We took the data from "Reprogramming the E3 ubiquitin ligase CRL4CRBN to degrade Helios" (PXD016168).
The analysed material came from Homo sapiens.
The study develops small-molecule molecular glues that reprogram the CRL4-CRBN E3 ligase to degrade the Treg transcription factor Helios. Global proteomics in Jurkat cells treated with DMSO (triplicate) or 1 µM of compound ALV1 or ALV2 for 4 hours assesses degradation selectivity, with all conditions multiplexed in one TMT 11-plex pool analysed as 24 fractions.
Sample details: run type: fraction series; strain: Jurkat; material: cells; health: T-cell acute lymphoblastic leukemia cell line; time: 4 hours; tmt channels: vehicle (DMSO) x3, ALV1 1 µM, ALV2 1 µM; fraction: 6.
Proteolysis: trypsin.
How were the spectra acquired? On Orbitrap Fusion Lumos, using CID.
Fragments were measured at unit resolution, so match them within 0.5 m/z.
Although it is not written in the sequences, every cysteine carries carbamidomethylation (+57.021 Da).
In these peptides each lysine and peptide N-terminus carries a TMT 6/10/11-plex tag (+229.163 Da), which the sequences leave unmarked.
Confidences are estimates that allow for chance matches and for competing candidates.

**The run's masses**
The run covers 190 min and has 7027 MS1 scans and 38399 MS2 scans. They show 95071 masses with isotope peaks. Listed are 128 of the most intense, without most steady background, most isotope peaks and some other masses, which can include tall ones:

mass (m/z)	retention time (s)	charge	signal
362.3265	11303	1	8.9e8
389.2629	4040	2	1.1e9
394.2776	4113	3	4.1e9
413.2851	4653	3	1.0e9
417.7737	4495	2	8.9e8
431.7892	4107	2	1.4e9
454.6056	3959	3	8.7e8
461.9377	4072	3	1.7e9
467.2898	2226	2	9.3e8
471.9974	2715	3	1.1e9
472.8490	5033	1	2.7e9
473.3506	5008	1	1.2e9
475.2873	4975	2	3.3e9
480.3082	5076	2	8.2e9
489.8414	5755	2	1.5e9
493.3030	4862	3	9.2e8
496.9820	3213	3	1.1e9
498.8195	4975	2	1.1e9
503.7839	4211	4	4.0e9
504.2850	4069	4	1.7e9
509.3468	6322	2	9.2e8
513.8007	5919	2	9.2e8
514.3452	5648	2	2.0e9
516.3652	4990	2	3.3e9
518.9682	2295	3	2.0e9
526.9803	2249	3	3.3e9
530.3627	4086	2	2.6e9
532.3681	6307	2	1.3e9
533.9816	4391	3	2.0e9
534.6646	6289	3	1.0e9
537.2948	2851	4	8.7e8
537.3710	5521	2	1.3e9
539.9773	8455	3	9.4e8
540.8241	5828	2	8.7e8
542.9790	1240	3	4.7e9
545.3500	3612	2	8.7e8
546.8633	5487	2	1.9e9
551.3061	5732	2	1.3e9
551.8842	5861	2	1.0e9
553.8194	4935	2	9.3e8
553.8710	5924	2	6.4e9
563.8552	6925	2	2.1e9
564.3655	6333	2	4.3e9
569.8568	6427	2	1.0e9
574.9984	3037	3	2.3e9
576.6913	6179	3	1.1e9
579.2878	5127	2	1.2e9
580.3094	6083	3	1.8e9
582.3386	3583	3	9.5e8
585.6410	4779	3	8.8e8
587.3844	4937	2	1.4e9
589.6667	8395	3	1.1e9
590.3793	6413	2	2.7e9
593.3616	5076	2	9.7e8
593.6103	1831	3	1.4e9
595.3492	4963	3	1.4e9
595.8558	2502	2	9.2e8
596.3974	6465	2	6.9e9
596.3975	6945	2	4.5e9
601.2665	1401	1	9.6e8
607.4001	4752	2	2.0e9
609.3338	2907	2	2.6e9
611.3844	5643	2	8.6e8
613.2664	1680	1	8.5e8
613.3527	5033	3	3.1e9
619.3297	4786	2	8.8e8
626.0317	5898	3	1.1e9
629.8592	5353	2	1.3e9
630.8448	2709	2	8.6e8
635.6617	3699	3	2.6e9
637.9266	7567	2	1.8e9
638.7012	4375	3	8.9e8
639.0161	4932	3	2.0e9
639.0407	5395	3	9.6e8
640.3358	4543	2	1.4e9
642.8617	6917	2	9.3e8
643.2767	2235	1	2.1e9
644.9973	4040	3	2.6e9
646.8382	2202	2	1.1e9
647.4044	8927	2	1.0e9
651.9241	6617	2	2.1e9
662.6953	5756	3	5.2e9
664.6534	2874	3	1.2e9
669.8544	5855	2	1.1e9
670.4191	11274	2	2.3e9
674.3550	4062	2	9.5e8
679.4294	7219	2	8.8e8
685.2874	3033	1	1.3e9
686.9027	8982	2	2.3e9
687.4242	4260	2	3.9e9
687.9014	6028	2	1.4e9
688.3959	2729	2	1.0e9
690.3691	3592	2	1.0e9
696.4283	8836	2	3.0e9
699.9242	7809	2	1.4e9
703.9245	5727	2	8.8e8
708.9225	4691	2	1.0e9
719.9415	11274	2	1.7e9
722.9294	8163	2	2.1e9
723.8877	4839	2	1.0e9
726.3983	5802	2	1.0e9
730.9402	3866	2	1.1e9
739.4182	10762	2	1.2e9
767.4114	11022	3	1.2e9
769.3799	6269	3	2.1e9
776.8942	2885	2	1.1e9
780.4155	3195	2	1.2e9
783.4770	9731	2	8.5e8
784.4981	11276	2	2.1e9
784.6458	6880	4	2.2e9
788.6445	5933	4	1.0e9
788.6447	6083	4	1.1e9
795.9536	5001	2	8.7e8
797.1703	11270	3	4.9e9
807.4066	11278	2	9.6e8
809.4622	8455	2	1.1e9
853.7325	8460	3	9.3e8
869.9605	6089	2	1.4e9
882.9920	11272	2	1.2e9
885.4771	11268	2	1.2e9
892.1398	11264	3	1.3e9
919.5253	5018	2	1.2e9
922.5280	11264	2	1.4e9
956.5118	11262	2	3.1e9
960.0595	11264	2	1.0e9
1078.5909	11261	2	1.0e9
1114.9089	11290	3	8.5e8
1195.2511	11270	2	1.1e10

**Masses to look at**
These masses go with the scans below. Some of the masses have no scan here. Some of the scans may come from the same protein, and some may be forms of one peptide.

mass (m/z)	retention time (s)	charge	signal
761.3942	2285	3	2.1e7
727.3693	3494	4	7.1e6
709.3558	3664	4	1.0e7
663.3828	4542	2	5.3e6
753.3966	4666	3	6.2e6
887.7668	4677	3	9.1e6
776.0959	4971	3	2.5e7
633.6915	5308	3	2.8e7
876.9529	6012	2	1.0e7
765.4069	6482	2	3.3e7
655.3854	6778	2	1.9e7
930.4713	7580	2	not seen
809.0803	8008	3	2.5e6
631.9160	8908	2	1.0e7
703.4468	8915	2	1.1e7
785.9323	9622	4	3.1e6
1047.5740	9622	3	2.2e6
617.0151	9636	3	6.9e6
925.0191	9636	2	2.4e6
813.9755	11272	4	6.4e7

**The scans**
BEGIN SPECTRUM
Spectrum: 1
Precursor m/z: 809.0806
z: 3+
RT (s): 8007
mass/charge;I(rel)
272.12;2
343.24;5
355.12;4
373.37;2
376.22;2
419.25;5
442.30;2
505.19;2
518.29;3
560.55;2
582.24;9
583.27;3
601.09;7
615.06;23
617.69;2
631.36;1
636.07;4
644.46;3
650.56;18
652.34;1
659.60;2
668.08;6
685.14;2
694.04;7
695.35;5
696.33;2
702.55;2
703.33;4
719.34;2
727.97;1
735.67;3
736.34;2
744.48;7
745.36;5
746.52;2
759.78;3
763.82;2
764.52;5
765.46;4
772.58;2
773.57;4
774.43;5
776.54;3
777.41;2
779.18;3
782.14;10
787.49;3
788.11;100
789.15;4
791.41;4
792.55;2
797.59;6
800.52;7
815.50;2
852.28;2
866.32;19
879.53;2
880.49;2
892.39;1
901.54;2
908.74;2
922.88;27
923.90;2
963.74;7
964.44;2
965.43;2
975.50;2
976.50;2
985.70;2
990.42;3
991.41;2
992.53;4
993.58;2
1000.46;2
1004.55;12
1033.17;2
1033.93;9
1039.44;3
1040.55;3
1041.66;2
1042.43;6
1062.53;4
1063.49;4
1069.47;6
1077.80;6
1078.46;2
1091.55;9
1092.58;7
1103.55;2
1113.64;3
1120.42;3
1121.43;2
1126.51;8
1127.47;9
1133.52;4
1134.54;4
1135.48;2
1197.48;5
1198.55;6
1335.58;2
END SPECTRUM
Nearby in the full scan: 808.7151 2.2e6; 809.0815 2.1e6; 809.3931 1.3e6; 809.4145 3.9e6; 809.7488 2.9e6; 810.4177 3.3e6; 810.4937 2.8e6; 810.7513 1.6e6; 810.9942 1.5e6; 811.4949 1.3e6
Match: LSTLTSCVHASCALLYPM[Oxidation]R
Match probability: 99%
Lower-ranked matches: nothing close
Source protein: DENN domain-containing protein 1C (DENND1C, Q8IV53)
Interpreted peaks: 788.11 (y13-H2O²⁺) | 922.88 (b15²⁺) | 615.06 (b9²⁺) | 866.32 (b14²⁺) | 650.56 (b10²⁺) | 582.24 (y4) | 1091.55 (b8) | 1126.51 (y9) | 694.04 (b11²⁺) | 1092.58 (b8 isotope) | 797.59 (y13²⁺) | 1197.48 (y10) | 419.25 (y3) | 695.35 (y5) | 343.24 (b1) | 791.41 (y6-NH3) | 992.53 (b7) | 583.27 (y4 isotope) | 644.46 (b4) | 1039.44 (y8) | 879.53 (y7) | 993.58 (b7 isotope) | 792.55 (y6-NH3 isotope) | 696.33 (y5 isotope)

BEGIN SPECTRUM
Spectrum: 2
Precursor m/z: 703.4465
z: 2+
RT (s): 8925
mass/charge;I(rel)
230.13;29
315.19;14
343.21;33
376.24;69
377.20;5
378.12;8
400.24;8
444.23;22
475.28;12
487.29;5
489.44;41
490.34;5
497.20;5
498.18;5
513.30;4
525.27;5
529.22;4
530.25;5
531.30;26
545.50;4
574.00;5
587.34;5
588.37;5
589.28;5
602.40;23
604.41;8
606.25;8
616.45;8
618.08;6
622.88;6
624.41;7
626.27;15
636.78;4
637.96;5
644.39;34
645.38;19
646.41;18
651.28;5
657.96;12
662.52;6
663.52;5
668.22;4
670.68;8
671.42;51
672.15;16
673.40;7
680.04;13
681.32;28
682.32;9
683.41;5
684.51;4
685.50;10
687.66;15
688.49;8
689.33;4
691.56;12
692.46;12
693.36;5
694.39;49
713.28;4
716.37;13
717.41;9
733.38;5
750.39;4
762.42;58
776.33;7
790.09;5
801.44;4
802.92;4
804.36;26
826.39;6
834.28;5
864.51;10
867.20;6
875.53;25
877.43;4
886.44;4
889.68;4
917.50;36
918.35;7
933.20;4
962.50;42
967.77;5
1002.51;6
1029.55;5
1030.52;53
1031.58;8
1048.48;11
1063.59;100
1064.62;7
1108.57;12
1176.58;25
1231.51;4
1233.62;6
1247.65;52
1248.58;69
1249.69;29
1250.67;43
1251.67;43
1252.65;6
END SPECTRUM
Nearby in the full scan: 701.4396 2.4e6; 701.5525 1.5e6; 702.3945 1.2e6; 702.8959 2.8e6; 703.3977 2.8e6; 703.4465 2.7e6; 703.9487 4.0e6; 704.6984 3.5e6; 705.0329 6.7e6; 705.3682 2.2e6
Match: ITSLCLLK
Match probability: 99%
Lower-ranked matches: nothing close
Source protein: Centrosomal protein of 192 kDa (CEP192, Q8TEP8)
Interpreted peaks: 1063.59 (y7) | 376.24 (y1) | 762.42 (y4) | 1030.52 (b7) | 694.39 (precursor-H2O²⁺) | 962.50 (y6) | 489.44 (y2) | 917.50 (b6) | 644.39 (b4) | 343.21 (b1) | 804.36 (b5) | 531.30 (b3) | 875.53 (y5) | 602.40 (y3) | 444.23 (b2) | 626.27 (b4-H2O) | 315.19 (a1) | 1031.58 (b7 isotope) | 918.35 (b6 isotope) | 1064.62 (y7 isotope) | 490.34 (y2 isotope) | 377.20 (y1 isotope) | 513.30 (b3-H2O)

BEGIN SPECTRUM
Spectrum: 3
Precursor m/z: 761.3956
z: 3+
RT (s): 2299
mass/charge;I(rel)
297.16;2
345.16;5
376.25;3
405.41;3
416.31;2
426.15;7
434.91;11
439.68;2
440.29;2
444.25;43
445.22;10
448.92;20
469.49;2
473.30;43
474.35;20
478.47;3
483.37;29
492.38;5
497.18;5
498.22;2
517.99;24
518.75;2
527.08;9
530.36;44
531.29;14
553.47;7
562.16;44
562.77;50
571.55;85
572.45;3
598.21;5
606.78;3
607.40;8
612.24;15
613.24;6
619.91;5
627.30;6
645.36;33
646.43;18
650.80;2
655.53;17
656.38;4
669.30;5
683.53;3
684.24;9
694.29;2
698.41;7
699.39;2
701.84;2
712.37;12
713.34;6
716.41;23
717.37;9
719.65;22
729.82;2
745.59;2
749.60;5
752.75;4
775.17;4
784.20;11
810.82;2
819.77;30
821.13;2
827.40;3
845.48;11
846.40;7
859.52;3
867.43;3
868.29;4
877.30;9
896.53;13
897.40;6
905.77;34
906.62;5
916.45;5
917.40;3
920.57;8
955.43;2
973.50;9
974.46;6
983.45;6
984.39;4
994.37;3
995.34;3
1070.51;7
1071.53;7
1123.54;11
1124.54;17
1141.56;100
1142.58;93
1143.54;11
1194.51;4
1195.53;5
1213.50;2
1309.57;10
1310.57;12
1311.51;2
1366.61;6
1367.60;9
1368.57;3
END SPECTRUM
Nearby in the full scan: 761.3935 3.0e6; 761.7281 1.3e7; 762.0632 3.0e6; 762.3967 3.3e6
Match: DVPGGGPSSSAPAGAEADGPK
Match probability: 99%
Lower-ranked matches: nothing close
Source protein: MICAL-like protein 1 (MICALL1, Q8N3F8)
Interpreted peaks: 1141.56 (y10 or b11) | 571.55 (y10²⁺ or b11²⁺) | 530.36 (y3) | 562.16 (b11-H2O²⁺ or y10-H2O²⁺) | 444.25 (b2) | 473.30 (y2) | 905.77 (b19²⁺) | 645.36 (y4) | 819.77 (b17²⁺) | 716.41 (y5) | 719.65 (b15²⁺) | 448.92 (b8²⁺) | 646.43 (y4 isotope) | 1124.54 (y10-NH3) | 655.53 (b13²⁺) | 531.29 (y3 isotope) | 896.53 (b8 or b19-H2O²⁺) | 712.37 (b6) | 784.20 (b16²⁺) | 845.48 (y6) | 1123.54 (b11-H2O or y10-H2O) | 445.22 (b2 isotope) | 1309.57 (b13) | 717.37 (y5 isotope) | 877.30 (b18²⁺) | 973.50 (y8) | 846.40 (y6 isotope) | 1070.51 (b10) | 698.41 (y5-H2O) | 1366.61 (b14) | 713.34 (b6 isotope) | 983.45 (b9) | 974.46 (y8 isotope) | 619.91 (b12²⁺) | 345.16 (b1) | 916.45 (y7) | 984.39 (b9 isotope) | 376.25 (y1) | 917.40 (y7 isotope) | 606.78 (y11²⁺) | 827.40 (y6-H2O) | 416.31 (a2)

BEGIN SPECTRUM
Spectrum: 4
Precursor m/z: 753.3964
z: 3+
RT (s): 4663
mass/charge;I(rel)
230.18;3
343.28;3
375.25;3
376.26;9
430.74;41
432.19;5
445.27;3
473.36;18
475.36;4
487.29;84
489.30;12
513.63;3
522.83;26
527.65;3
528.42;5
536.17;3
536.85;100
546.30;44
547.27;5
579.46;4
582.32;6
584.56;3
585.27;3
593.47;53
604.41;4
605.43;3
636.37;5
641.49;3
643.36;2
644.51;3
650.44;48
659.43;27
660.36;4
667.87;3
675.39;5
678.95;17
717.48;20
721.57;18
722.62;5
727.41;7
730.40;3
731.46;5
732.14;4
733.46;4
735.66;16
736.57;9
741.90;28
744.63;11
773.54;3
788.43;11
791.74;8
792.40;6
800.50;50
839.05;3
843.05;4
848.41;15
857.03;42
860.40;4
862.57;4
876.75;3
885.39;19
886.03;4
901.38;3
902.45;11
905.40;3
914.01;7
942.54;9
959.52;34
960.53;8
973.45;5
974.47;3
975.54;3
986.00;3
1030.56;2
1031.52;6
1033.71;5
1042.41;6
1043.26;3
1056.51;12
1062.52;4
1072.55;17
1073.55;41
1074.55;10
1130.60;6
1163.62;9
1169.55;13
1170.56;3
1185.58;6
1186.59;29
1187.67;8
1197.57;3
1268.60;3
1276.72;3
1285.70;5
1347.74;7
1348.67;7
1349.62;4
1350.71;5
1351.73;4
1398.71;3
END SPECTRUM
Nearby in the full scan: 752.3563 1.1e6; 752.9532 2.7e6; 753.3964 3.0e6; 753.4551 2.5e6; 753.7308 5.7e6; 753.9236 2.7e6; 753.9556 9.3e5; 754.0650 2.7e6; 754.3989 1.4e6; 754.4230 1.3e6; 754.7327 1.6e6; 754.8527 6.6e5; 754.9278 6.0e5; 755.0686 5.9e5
Match: SQHYDLVLNGNEIGGGSIR
Match probability: 99%
Lower-ranked matches: nothing close
Source protein: Aspartate--tRNA ligase, mitochondrial (DARS2, Q6PI48)
Interpreted peaks: 536.85 (b7²⁺) | 487.29 (b6²⁺) | 593.47 (b8²⁺) | 800.50 (b12²⁺) | 650.44 (b9²⁺) | 546.30 (y6) | 857.03 (b13²⁺) | 430.74 (b5²⁺) | 1073.55 (y11) | 959.52 (y10) | 1186.59 (y12) | 659.43 (y7) | 717.48 (a4) | 885.39 (b14²⁺ or y9-NH3) | 678.95 (b10²⁺) | 1072.55 (b7) | 735.66 (b11²⁺) | 848.41 (b13-NH3²⁺ or b13-H2O²⁺) | 1056.51 (y11-NH3) | 489.30 (y5) | 788.43 (y8) | 902.45 (y9) | 1074.55 (y11 isotope) | 942.54 (b16²⁺) | 1187.67 (y12 isotope) | 960.53 (y10 isotope) | 914.01 (b15²⁺) | 582.32 (b3) | 1185.58 (b8) | 1285.70 (y13) | 973.45 (b6) | 547.27 (y6 isotope) | 432.19 (y4) | 860.40 (b5) | 660.36 (y7 isotope) | 974.47 (b6 isotope) | 986.00 (b17²⁺) | 375.25 (y3) | 1398.71 (y14) | 839.05 (y16²⁺) | 445.27 (b2) | 643.36 (y13²⁺)

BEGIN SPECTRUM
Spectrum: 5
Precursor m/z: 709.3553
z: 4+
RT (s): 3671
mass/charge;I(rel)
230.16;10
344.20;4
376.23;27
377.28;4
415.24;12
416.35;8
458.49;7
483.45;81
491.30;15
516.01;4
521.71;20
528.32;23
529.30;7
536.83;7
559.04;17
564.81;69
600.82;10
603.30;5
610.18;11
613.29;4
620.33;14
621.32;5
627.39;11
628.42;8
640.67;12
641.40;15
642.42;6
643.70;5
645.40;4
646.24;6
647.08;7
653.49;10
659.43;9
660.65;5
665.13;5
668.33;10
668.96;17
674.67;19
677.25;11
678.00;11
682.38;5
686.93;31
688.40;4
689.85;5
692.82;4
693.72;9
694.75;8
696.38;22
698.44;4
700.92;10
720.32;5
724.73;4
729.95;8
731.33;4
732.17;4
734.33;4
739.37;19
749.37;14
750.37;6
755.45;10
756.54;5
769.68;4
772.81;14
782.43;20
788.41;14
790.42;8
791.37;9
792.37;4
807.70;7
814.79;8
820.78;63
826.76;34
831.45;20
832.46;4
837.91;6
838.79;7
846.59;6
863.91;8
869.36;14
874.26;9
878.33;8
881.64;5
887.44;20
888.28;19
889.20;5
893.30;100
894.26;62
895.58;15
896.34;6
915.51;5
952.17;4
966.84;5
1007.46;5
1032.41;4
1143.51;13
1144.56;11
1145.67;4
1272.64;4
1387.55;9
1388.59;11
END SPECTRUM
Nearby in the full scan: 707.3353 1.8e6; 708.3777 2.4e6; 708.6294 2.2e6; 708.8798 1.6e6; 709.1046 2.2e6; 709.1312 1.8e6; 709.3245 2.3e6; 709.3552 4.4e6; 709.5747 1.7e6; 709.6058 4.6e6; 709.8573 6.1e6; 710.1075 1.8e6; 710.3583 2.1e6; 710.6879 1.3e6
Match: NAIINCLDEDRQREEEEDK
Match probability: 99%
Lower-ranked matches: nothing close
Source protein: MICAL-like protein 1 (MICALL1, Q8N3F8)
Interpreted peaks: 483.45 (y9³⁺) | 564.81 (y11³⁺) | 820.78 (b18³⁺) | 376.23 (y1) | 528.32 (b3) | 887.44 (a6) | 521.71 (y10³⁺) | 491.30 (y2) | 641.40 (b4) | 772.81 (b11²⁺ or y10-H2O²⁺) | 749.37 (y4) | 620.33 (y3) | 1143.51 (b8) | 415.24 (b2) | 640.67 (y13³⁺) | 610.18 (b13³⁺) | 1144.56 (b8 isotope) | 755.45 (b5) | 1387.55 (b10) | 878.33 (y5) | 529.30 (b3 isotope) | 642.42 (b4 isotope) | 846.59 (y11²⁺) | 750.37 (y4 isotope) | 756.54 (b5 isotope) | 621.32 (y3 isotope) | 1007.46 (y6) | 915.51 (b6) | 731.33 (y4-H2O) | 377.28 (y1 isotope) | 344.20 (b1) | 1272.64 (b9)

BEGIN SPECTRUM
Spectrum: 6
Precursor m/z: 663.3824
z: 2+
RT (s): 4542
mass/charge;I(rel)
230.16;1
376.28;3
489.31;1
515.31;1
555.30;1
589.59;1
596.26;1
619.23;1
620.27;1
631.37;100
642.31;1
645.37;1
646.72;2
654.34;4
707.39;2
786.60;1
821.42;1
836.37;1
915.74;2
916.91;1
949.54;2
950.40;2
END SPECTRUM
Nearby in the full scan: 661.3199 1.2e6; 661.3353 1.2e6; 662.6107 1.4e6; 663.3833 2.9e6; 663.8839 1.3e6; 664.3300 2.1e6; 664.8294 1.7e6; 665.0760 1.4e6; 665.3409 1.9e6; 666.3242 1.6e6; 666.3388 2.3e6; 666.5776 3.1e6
Match: M[Oxidation]LEAM[Oxidation]IK
Match probability: 90%
Lower-ranked matches: nothing close
Source protein: MICAL-like protein 1 (MICALL1, Q8N3F8)
Interpreted peaks: 654.34 (precursor-H2O²⁺) | 376.28 (y1) | 950.40 (b6) | 489.31 (y2)

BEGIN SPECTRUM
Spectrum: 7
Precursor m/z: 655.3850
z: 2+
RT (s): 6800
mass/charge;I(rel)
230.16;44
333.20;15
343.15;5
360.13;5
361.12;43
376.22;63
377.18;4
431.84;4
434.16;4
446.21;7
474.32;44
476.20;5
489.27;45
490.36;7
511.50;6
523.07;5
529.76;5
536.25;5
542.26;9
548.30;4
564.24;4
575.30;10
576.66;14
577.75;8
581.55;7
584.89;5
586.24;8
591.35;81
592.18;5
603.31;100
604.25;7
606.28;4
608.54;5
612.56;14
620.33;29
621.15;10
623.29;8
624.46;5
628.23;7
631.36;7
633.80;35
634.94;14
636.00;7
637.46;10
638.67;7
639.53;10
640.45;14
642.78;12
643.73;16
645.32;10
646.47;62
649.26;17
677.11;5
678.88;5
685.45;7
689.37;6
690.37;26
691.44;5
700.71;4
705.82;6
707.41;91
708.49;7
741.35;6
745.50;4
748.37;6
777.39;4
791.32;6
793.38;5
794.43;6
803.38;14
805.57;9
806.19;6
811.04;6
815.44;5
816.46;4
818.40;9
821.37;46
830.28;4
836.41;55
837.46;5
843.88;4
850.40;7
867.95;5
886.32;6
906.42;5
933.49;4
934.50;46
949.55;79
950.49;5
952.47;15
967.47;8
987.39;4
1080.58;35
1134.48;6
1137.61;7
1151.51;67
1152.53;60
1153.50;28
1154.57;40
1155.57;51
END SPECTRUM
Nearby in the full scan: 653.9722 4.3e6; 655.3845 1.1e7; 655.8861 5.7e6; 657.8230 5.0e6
Relative to scan 6, the neutral mass is about 15.99 Da lighter. Shared peaks include scan 6's y1 and y2. Moved by the same mass: that scan's b6 to 934.50.
Match: MLEAM[Oxidation]IK
Match probability: 99%
Lower-ranked matches: nothing close
Source protein: MICAL-like protein 1 (MICALL1, Q8N3F8)
Interpreted peaks: 603.31 (b3) | 707.41 (y4) | 949.55 (y6) | 376.22 (y1) | 646.47 (precursor-H2O²⁺) | 836.41 (y5) | 821.37 (b5) | 934.50 (b6) | 489.27 (y2) | 474.32 (b2) | 361.12 (b1) | 690.37 (y4-NH3) | 333.20 (a1) | 803.38 (b5-H2O) | 575.30 (a3) | 818.40 (y5-H2O) | 586.24 (b3-NH3) | 604.25 (b3 isotope) | 708.49 (y4 isotope) | 490.36 (y2 isotope) | 446.21 (a2) | 689.37 (y4-H2O) | 837.46 (y5 isotope) | 950.49 (y6 isotope) | 793.38 (a5) | 691.44 (y4-NH3 isotope) | 377.18 (y1 isotope)

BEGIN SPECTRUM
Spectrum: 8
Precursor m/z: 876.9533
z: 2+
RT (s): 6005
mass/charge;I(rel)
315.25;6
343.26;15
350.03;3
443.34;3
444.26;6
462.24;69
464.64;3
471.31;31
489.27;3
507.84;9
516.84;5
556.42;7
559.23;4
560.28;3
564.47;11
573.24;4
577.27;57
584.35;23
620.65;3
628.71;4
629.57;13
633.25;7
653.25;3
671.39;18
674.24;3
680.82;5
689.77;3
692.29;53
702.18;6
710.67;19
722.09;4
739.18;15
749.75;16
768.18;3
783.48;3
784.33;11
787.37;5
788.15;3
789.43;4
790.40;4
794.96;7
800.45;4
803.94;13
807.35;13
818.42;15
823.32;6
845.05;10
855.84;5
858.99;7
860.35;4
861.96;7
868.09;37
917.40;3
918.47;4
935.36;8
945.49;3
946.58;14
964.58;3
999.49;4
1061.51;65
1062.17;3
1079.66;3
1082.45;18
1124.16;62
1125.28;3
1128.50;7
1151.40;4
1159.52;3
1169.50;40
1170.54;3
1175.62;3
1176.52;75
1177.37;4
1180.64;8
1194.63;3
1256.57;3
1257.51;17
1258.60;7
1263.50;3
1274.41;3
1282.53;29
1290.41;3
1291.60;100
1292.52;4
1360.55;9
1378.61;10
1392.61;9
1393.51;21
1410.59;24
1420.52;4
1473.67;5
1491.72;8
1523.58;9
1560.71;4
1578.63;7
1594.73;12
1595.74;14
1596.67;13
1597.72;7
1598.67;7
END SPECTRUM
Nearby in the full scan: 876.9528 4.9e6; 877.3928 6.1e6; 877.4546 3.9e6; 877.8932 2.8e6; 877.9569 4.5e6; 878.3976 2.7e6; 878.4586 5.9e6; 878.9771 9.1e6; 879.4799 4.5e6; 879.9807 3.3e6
Match: LQLSFQDDDSISR
Match probability: 99%
Lower-ranked matches: nothing close
Source protein: Centrosomal protein of 192 kDa (CEP192, Q8TEP8)
Interpreted peaks: 1291.60 (b9) | 1176.52 (b8) | 462.24 (y4) | 1061.51 (b7) | 577.27 (y5) | 692.29 (y6) | 1169.50 (y10) | 868.09 (precursor-H2O²⁺) | 471.31 (b2) | 1282.53 (y11) | 1410.59 (y12) | 584.35 (b3) | 1393.51 (y12-NH3) | 671.39 (b4) | 1082.45 (y9) | 818.42 (b5) | 343.26 (b1) | 946.58 (b6) | 807.35 (y7) | 1378.61 (b10) | 1360.55 (b10-H2O) | 1392.61 (y12-H2O) | 935.36 (y8) | 1491.72 (b11) | 556.42 (a3) | 1578.63 (b12) | 315.25 (a1) | 444.26 (y4-H2O) | 1473.67 (b11-H2O) | 1177.37 (b8 isotope) | 559.23 (y5-H2O) | 1151.40 (y10-H2O) | 1560.71 (b12-H2O) | 1292.52 (b9 isotope) | 800.45 (b5-H2O) | 917.40 (y8-H2O) | 1170.54 (y10 isotope) | 674.24 (y6-H2O) | 443.34 (a2) | 1159.52 (b8-NH3)

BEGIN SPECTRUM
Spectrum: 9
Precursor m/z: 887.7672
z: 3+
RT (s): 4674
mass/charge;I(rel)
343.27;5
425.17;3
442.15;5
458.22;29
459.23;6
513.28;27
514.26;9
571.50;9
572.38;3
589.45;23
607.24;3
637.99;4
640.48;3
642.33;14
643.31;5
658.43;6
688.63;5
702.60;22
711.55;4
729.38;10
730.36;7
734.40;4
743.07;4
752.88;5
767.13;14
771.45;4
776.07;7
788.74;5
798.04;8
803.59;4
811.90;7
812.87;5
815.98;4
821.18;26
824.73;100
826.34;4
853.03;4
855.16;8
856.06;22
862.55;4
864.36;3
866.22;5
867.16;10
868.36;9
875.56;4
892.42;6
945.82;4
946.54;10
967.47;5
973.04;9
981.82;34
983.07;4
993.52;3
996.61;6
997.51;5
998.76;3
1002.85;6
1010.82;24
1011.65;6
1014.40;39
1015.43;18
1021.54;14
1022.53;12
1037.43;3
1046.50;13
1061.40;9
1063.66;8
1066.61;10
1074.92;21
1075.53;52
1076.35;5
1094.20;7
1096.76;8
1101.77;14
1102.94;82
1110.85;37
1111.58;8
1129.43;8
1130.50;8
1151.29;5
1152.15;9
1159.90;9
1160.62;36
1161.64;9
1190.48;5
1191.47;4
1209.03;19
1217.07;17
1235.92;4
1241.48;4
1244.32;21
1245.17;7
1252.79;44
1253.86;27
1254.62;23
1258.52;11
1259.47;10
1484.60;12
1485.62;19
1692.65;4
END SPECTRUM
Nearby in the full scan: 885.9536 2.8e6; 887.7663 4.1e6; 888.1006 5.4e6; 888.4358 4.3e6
Match: LDLSAYERPEEDENEEAPVAR
Match probability: 99%
Lower-ranked matches: nothing close
Source protein: WD repeat-containing protein 81 (WDR81, Q562E7)
Interpreted peaks: 824.73 (b12²⁺) | 1102.94 (y19²⁺) | 1014.40 (y9) | 1110.85 (b17²⁺) | 458.22 (b2) | 513.28 (y5) | 821.18 (y14²⁺) | 1010.82 (b15²⁺) | 589.45 (b8²⁺) | 702.60 (b10²⁺) | 1074.92 (b16²⁺) | 1244.32 (b20²⁺) | 1209.03 (b19²⁺) | 1015.43 (y9 isotope) | 642.33 (y6) | 1021.54 (b7) | 767.13 (b11²⁺) | 1484.60 (y13) | 1258.52 (y11) | 1259.47 (y11 isotope) | 729.38 (b5) | 1159.90 (y20²⁺) | 514.26 (y5 isotope) | 1129.43 (y10) | 658.43 (b4) | 892.42 (b6) | 459.23 (b2 isotope) | 343.27 (b1) | 643.31 (y6 isotope) | 442.15 (y4) | 1241.48 (y11-NH3) | 771.45 (y7) | 637.99 (b9²⁺) | 945.82 (b14²⁺)

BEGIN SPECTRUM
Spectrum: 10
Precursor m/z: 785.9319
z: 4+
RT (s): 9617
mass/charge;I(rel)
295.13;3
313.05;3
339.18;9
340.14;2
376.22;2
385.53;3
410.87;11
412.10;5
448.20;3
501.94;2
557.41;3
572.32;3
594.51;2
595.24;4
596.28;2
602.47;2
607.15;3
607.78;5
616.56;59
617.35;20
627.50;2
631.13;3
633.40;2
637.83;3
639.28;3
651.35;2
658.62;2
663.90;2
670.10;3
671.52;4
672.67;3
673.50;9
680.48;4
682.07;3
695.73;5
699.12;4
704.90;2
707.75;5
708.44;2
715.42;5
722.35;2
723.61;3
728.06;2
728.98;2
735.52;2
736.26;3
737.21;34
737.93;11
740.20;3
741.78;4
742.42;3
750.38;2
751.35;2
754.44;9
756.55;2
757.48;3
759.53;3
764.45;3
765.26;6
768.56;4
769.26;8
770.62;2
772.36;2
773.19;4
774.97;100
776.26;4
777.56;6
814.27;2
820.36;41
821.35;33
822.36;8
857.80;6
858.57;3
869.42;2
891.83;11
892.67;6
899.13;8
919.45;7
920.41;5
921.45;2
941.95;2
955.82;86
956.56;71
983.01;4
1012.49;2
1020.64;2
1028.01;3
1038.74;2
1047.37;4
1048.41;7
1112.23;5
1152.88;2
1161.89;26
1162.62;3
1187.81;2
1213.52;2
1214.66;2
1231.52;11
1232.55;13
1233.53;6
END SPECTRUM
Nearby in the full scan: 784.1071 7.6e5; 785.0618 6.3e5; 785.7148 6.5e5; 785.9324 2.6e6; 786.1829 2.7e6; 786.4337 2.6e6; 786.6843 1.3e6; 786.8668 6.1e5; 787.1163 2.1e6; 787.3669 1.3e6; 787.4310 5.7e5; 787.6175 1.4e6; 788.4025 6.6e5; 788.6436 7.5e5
Match: QPATPLTVGHLQVPLQPSQVPQFSEGR
Match probability: 99%
Lower-ranked matches: nothing close
Source protein: Isoform 6 of Zinc finger protein 64 (ZFP64, Q9NTW7-4) (or a close relative)
Interpreted peaks: 955.82 (b16²⁺ or y17²⁺) | 616.56 (b10²⁺ or y11²⁺) | 820.36 (y7) | 737.21 (y13²⁺ or b12²⁺) | 1231.52 (y11) | 891.83 (b15²⁺) | 410.87 (y7²⁺) | 919.45 (y8) | 595.24 (y5) | 448.20 (y4) | 596.28 (y5 isotope)

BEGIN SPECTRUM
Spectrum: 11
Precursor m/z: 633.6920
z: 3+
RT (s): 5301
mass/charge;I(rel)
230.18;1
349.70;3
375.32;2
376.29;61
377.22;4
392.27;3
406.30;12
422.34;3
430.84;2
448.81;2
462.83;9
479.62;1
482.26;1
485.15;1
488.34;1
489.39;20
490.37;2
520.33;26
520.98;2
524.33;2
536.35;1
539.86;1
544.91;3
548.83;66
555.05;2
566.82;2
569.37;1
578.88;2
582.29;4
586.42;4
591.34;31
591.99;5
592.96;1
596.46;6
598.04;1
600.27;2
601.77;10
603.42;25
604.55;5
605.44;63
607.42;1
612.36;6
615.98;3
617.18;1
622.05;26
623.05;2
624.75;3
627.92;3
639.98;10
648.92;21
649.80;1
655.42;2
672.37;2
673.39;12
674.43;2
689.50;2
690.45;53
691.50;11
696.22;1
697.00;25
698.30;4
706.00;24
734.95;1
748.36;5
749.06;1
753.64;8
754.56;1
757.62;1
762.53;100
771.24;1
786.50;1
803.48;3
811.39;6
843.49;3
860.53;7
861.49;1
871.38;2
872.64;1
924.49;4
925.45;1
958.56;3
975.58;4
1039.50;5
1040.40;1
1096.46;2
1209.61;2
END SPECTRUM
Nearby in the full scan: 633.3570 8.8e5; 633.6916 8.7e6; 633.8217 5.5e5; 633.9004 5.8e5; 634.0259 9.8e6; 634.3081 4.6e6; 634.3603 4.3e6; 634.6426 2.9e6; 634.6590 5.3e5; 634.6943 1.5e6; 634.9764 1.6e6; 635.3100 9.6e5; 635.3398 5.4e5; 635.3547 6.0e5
Match: DHSEILDGISNIK
Match probability: 99%
Lower-ranked matches: nothing close
Source protein: Trimethylguanosine synthase (TGS1, Q96RS0)
Interpreted peaks: 762.53 (b12²⁺) | 548.83 (b8²⁺) | 605.44 (b9²⁺) | 376.29 (y1) | 690.45 (y4) | 520.33 (b7²⁺) | 697.00 (b11-H2O²⁺) | 603.42 (y3) | 706.00 (b11²⁺) | 648.92 (b10²⁺) | 489.39 (y2) | 673.39 (y4-NH3) | 406.30 (b5²⁺) | 691.50 (y4 isotope) | 639.98 (b10-H2O²⁺) | 601.77 (y9²⁺) | 462.83 (b6²⁺) | 860.53 (y6) | 811.39 (b5) | 596.46 (b9-H2O²⁺) | 604.55 (y3 isotope) | 1039.50 (b7) | 924.49 (b6) | 586.42 (y3-NH3) | 975.58 (y7) | 698.30 (b4) | 377.22 (y1 isotope) | 843.49 (y6-NH3) | 544.91 (y8²⁺) | 349.70 (b4²⁺) | 958.56 (y7-NH3) | 803.48 (y5) | 672.37 (y4-H2O) | 1096.46 (b8) | 674.43 (y4-NH3 isotope) | 490.37 (y2 isotope) | 861.49 (y6 isotope) | 1040.40 (b7 isotope) | 925.45 (b6 isotope)

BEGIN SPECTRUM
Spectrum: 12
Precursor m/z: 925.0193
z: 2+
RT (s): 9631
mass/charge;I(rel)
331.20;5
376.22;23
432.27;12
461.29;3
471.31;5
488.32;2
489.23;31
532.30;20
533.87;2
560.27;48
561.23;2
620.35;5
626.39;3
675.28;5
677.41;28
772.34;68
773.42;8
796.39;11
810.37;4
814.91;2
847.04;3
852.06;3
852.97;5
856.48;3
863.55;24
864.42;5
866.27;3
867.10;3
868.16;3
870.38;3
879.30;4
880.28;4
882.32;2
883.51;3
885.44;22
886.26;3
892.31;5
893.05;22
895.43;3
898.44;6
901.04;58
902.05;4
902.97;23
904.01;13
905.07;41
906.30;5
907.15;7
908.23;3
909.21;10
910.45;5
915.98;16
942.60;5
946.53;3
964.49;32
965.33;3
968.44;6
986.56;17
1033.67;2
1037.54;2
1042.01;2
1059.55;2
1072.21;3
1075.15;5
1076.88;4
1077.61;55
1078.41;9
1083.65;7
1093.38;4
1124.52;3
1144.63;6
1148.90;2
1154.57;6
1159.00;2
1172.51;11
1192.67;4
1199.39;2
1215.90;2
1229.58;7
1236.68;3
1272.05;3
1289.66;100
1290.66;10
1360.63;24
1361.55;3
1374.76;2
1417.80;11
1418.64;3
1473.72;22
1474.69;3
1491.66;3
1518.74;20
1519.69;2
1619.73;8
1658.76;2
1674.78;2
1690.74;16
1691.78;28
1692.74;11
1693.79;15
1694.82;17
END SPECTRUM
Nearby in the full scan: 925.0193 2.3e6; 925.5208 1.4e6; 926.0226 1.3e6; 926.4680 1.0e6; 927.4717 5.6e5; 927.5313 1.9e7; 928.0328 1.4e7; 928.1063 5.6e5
Match: TTGAPDITWGMLK
Match probability: 99%
Lower-ranked matches: nothing close
Source protein: Periphilin-1 (PPHLN1, Q8NEY8)
Interpreted peaks: 1289.66 (y9) | 772.34 (b6) | 1077.61 (y7) | 560.27 (b4) | 964.49 (y6) | 489.23 (b3 or y2) | 677.41 (y4) | 863.55 (y5) | 1360.63 (b11 or y10) | 376.22 (y1) | 885.44 (b7) | 1473.72 (b12) | 1518.74 (y12) | 532.30 (a4) | 986.56 (b8) | 915.98 (precursor-H2O²⁺) | 432.27 (b2) | 1172.51 (b9) | 1417.80 (y11) | 1290.66 (y9 isotope) | 773.42 (b6 isotope) | 1229.58 (b10) | 1154.57 (b9-H2O) | 968.44 (b8-H2O) | 331.20 (b1) | 620.35 (y3) | 864.42 (y5 isotope) | 1192.67 (y8) | 1418.64 (y11 isotope) | 965.33 (y6 isotope) | 1474.69 (b12 isotope) | 461.29 (a3) | 886.26 (b7 isotope) | 946.53 (y6-H2O) | 1059.55 (y7-H2O) | 1519.69 (y12 isotope) | 561.23 (b4 isotope)

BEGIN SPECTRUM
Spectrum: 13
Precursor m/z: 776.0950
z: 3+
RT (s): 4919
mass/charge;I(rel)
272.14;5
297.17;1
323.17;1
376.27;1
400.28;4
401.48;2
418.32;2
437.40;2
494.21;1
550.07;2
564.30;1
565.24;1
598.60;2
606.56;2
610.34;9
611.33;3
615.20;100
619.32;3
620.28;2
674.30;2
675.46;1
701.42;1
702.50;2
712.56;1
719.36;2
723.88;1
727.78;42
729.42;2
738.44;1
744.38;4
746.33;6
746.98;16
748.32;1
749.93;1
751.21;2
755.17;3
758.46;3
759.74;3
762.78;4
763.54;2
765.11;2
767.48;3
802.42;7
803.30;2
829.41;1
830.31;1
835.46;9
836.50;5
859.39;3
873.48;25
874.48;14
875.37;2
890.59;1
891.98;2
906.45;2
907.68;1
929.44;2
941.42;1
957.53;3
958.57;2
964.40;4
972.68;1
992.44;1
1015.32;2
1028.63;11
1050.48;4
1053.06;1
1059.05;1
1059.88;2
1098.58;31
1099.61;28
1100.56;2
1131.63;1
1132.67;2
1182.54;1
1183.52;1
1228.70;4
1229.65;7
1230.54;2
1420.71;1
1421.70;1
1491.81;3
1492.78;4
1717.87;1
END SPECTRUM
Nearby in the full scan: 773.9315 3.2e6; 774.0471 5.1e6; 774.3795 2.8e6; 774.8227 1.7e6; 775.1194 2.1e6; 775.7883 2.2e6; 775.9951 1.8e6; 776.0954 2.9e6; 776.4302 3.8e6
Match: ETTLQAPQPPQAPQPLQPR
Match probability: 99%
Lower-ranked matches: nothing close
Source protein: a variant or close relative of Periphilin-1 (PPHLN1, Q8NEY8)
Interpreted peaks: 615.20 (y11²⁺) | 727.78 (y13²⁺) | 1098.58 (b8) | 873.48 (b6) | 874.48 (b6 isotope) | 610.34 (y5) | 835.46 (y7) | 802.42 (b5) | 746.33 (b12²⁺) | 272.14 (y2) | 836.50 (y7 isotope) | 1228.70 (y11) | 762.78 (y14²⁺) | 400.28 (y3) | 611.33 (y5 isotope) | 1491.81 (b12) | 859.39 (b14²⁺) | 598.60 (b9²⁺) | 418.32 (y7²⁺) | 803.30 (b5 isotope) | 674.30 (b4) | 906.45 (y8) | 1131.63 (y10) | 675.46 (b4 isotope) | 1420.71 (b11)

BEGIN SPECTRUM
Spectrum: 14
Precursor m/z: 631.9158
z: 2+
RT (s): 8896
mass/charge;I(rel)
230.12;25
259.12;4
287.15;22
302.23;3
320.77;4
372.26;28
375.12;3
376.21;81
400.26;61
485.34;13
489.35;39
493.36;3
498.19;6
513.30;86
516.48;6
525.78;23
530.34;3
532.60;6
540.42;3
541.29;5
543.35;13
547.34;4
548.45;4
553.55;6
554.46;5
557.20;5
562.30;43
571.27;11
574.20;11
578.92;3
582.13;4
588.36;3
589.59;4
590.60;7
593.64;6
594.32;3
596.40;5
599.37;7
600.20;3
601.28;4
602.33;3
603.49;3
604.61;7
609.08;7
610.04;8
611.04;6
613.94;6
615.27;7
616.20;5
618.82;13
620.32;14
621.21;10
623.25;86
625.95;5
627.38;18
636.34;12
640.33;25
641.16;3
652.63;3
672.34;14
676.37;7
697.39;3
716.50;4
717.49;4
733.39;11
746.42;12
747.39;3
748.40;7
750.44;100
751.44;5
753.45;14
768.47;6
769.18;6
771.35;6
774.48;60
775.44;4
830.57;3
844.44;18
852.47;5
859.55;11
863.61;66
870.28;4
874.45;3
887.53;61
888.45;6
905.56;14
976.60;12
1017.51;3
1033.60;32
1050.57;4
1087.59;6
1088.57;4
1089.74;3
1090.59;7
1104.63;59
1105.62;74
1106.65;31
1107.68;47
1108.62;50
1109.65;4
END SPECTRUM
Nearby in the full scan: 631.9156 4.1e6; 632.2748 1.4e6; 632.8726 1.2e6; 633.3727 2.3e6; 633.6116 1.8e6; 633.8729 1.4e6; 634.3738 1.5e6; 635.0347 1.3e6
Match: unassigned

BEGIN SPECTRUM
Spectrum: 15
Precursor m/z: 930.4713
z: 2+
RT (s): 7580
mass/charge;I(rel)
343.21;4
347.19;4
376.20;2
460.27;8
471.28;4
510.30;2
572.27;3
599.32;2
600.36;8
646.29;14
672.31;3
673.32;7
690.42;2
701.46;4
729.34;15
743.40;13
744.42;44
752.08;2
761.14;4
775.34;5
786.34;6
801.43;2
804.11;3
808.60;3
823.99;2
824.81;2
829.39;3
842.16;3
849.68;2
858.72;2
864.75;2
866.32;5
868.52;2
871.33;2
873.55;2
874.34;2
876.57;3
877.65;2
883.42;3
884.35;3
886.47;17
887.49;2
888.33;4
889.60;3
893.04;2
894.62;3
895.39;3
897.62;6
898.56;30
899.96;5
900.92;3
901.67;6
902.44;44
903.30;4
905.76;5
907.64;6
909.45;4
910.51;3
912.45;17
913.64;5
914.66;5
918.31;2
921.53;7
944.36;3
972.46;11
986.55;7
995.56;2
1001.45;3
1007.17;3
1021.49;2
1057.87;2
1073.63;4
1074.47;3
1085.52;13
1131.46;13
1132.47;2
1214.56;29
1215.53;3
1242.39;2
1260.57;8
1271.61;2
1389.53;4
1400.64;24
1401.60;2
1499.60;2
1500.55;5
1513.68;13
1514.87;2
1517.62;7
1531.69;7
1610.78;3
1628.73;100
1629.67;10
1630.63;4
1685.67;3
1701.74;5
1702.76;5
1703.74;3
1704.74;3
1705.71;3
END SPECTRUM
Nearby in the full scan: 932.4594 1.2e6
Match: LQEEGWLEGELN[Deamidated]GR
Match probability: 99%
Lower-ranked matches: nothing close
Source protein: CD2-associated protein (CD2AP, Q9Y5K6)
Interpreted peaks: 1628.73 (b12) | 1214.56 (b8) | 1400.64 (b10) | 729.34 (b4) | 646.29 (y6) | 1131.46 (y10) | 1513.68 (b11) | 1085.52 (b7) | 972.46 (b6) | 1629.67 (b12 isotope) | 600.36 (b3) | 460.27 (y4) | 1260.57 (y11) | 1517.62 (y13) | 921.53 (precursor-H2O²⁺) | 786.34 (b5) | 1500.55 (y13-NH3) | 775.34 (y7) | 471.28 (b2) | 343.21 (b1) | 1389.53 (y12) | 888.33 (y8) | 347.19 (y3) | 944.36 (a6) | 1215.53 (b8 isotope) | 1685.67 (b13) | 1610.78 (b12-H2O) | 1132.47 (y10 isotope) | 1271.61 (b9) | 1499.60 (y13-H2O) | 871.33 (y8-NH3) | 1514.87 (b11 isotope) | 1401.60 (b10 isotope)

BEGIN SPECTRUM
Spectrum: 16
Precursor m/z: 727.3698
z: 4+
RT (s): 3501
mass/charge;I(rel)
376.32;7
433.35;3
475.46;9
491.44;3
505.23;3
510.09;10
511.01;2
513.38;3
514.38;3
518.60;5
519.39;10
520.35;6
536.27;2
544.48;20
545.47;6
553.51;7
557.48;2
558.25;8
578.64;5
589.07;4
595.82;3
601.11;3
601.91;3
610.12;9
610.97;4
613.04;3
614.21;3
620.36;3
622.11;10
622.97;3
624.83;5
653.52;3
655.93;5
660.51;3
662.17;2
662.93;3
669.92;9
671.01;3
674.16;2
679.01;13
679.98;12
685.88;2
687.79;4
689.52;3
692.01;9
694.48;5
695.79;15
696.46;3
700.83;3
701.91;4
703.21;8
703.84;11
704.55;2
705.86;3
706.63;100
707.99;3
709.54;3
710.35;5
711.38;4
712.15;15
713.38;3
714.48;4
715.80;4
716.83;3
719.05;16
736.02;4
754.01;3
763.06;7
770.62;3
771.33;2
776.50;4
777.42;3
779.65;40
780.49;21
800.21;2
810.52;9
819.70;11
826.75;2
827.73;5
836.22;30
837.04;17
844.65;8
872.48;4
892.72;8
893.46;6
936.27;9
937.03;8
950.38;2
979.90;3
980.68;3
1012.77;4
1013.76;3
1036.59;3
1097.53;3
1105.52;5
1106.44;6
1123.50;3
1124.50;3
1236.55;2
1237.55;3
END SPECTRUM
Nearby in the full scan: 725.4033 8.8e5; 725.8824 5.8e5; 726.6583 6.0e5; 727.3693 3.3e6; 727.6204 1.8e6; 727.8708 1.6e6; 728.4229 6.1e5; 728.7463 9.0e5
Match: FQSENNSSLISLDSHSSETTHK
Match probability: 99%
Lower-ranked matches: nothing close
Source protein: Centrosomal protein of 192 kDa (CEP192, Q8TEP8)
Interpreted peaks: 779.65 (y12²⁺) | 836.22 (y13²⁺) | 719.05 (b11²⁺) | 622.11 (y9²⁺) | 475.46 (b6²⁺) | 936.27 (y15²⁺ or b15-H2O²⁺) | 844.65 (y5 or b21³⁺) | 376.32 (y1) | 513.38 (y2) | 505.23 (b2) | 1123.50 (b8) | 1236.55 (b9)

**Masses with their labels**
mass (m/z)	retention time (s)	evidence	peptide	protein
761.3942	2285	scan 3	DVPGGGPSSSAPAGAEADGPK	MICALL1
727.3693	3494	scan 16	FQSENNSSLISLDSHSSETTHK	CEP192
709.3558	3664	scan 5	NAIINCLDEDRQREEEEDK	MICALL1
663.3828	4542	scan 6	M[Oxidation]LEAM[Oxidation]IK	MICALL1
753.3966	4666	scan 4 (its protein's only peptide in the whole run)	SQHYDLVLNGNEIGGGSIR	DARS2 (rests on one peptide)
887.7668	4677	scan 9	LDLSAYERPEEDENEEAPVAR	WDR81
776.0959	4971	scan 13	ETTLQAPQPPQAPQPLQPR	a variant or close relative of PPHLN1
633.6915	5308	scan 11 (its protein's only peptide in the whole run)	DHSEILDGISNIK	TGS1 (rests on one peptide)
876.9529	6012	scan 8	LQLSFQDDDSISR	CEP192
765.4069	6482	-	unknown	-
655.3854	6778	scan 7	MLEAM[Oxidation]IK	MICALL1
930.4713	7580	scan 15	LQEEGWLEGELN[Deamidated]GR	CD2AP
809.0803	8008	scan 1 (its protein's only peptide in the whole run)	LSTLTSCVHASCALLYPM[Oxidation]R	DENND1C (rests on one peptide)
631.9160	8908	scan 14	unknown	-
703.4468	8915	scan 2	ITSLCLLK	CEP192
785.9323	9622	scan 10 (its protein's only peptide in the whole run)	QPATPLTVGHLQVPLQPSQVPQFSEGR	ZFP64 (or a close relative) (rests on one peptide)
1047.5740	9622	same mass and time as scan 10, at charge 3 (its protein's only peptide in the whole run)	QPATPLTVGHLQVPLQPSQVPQFSEGR	ZFP64 (or a close relative) (rests on one peptide)
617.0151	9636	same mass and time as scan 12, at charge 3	TTGAPDITWGMLK	PPHLN1
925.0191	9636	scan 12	TTGAPDITWGMLK	PPHLN1
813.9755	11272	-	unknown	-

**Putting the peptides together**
- Scans 2, 8 and 16: 3 peptides of Centrosomal protein of 192 kDa (CEP192, Q8TEP8). These scans cover residues 89-101, 274-295 and 915-922 of its 2537 residues.
- Scans 3, 5, 6 and 7: 3 peptides of MICAL-like protein 1 (MICALL1, Q8N3F8). These scans cover residues 251-271 and 796-821 of its 863 residues.
- Scans 12 and 13: 2 peptides of Periphilin-1 (PPHLN1, Q8NEY8) or of its close relatives.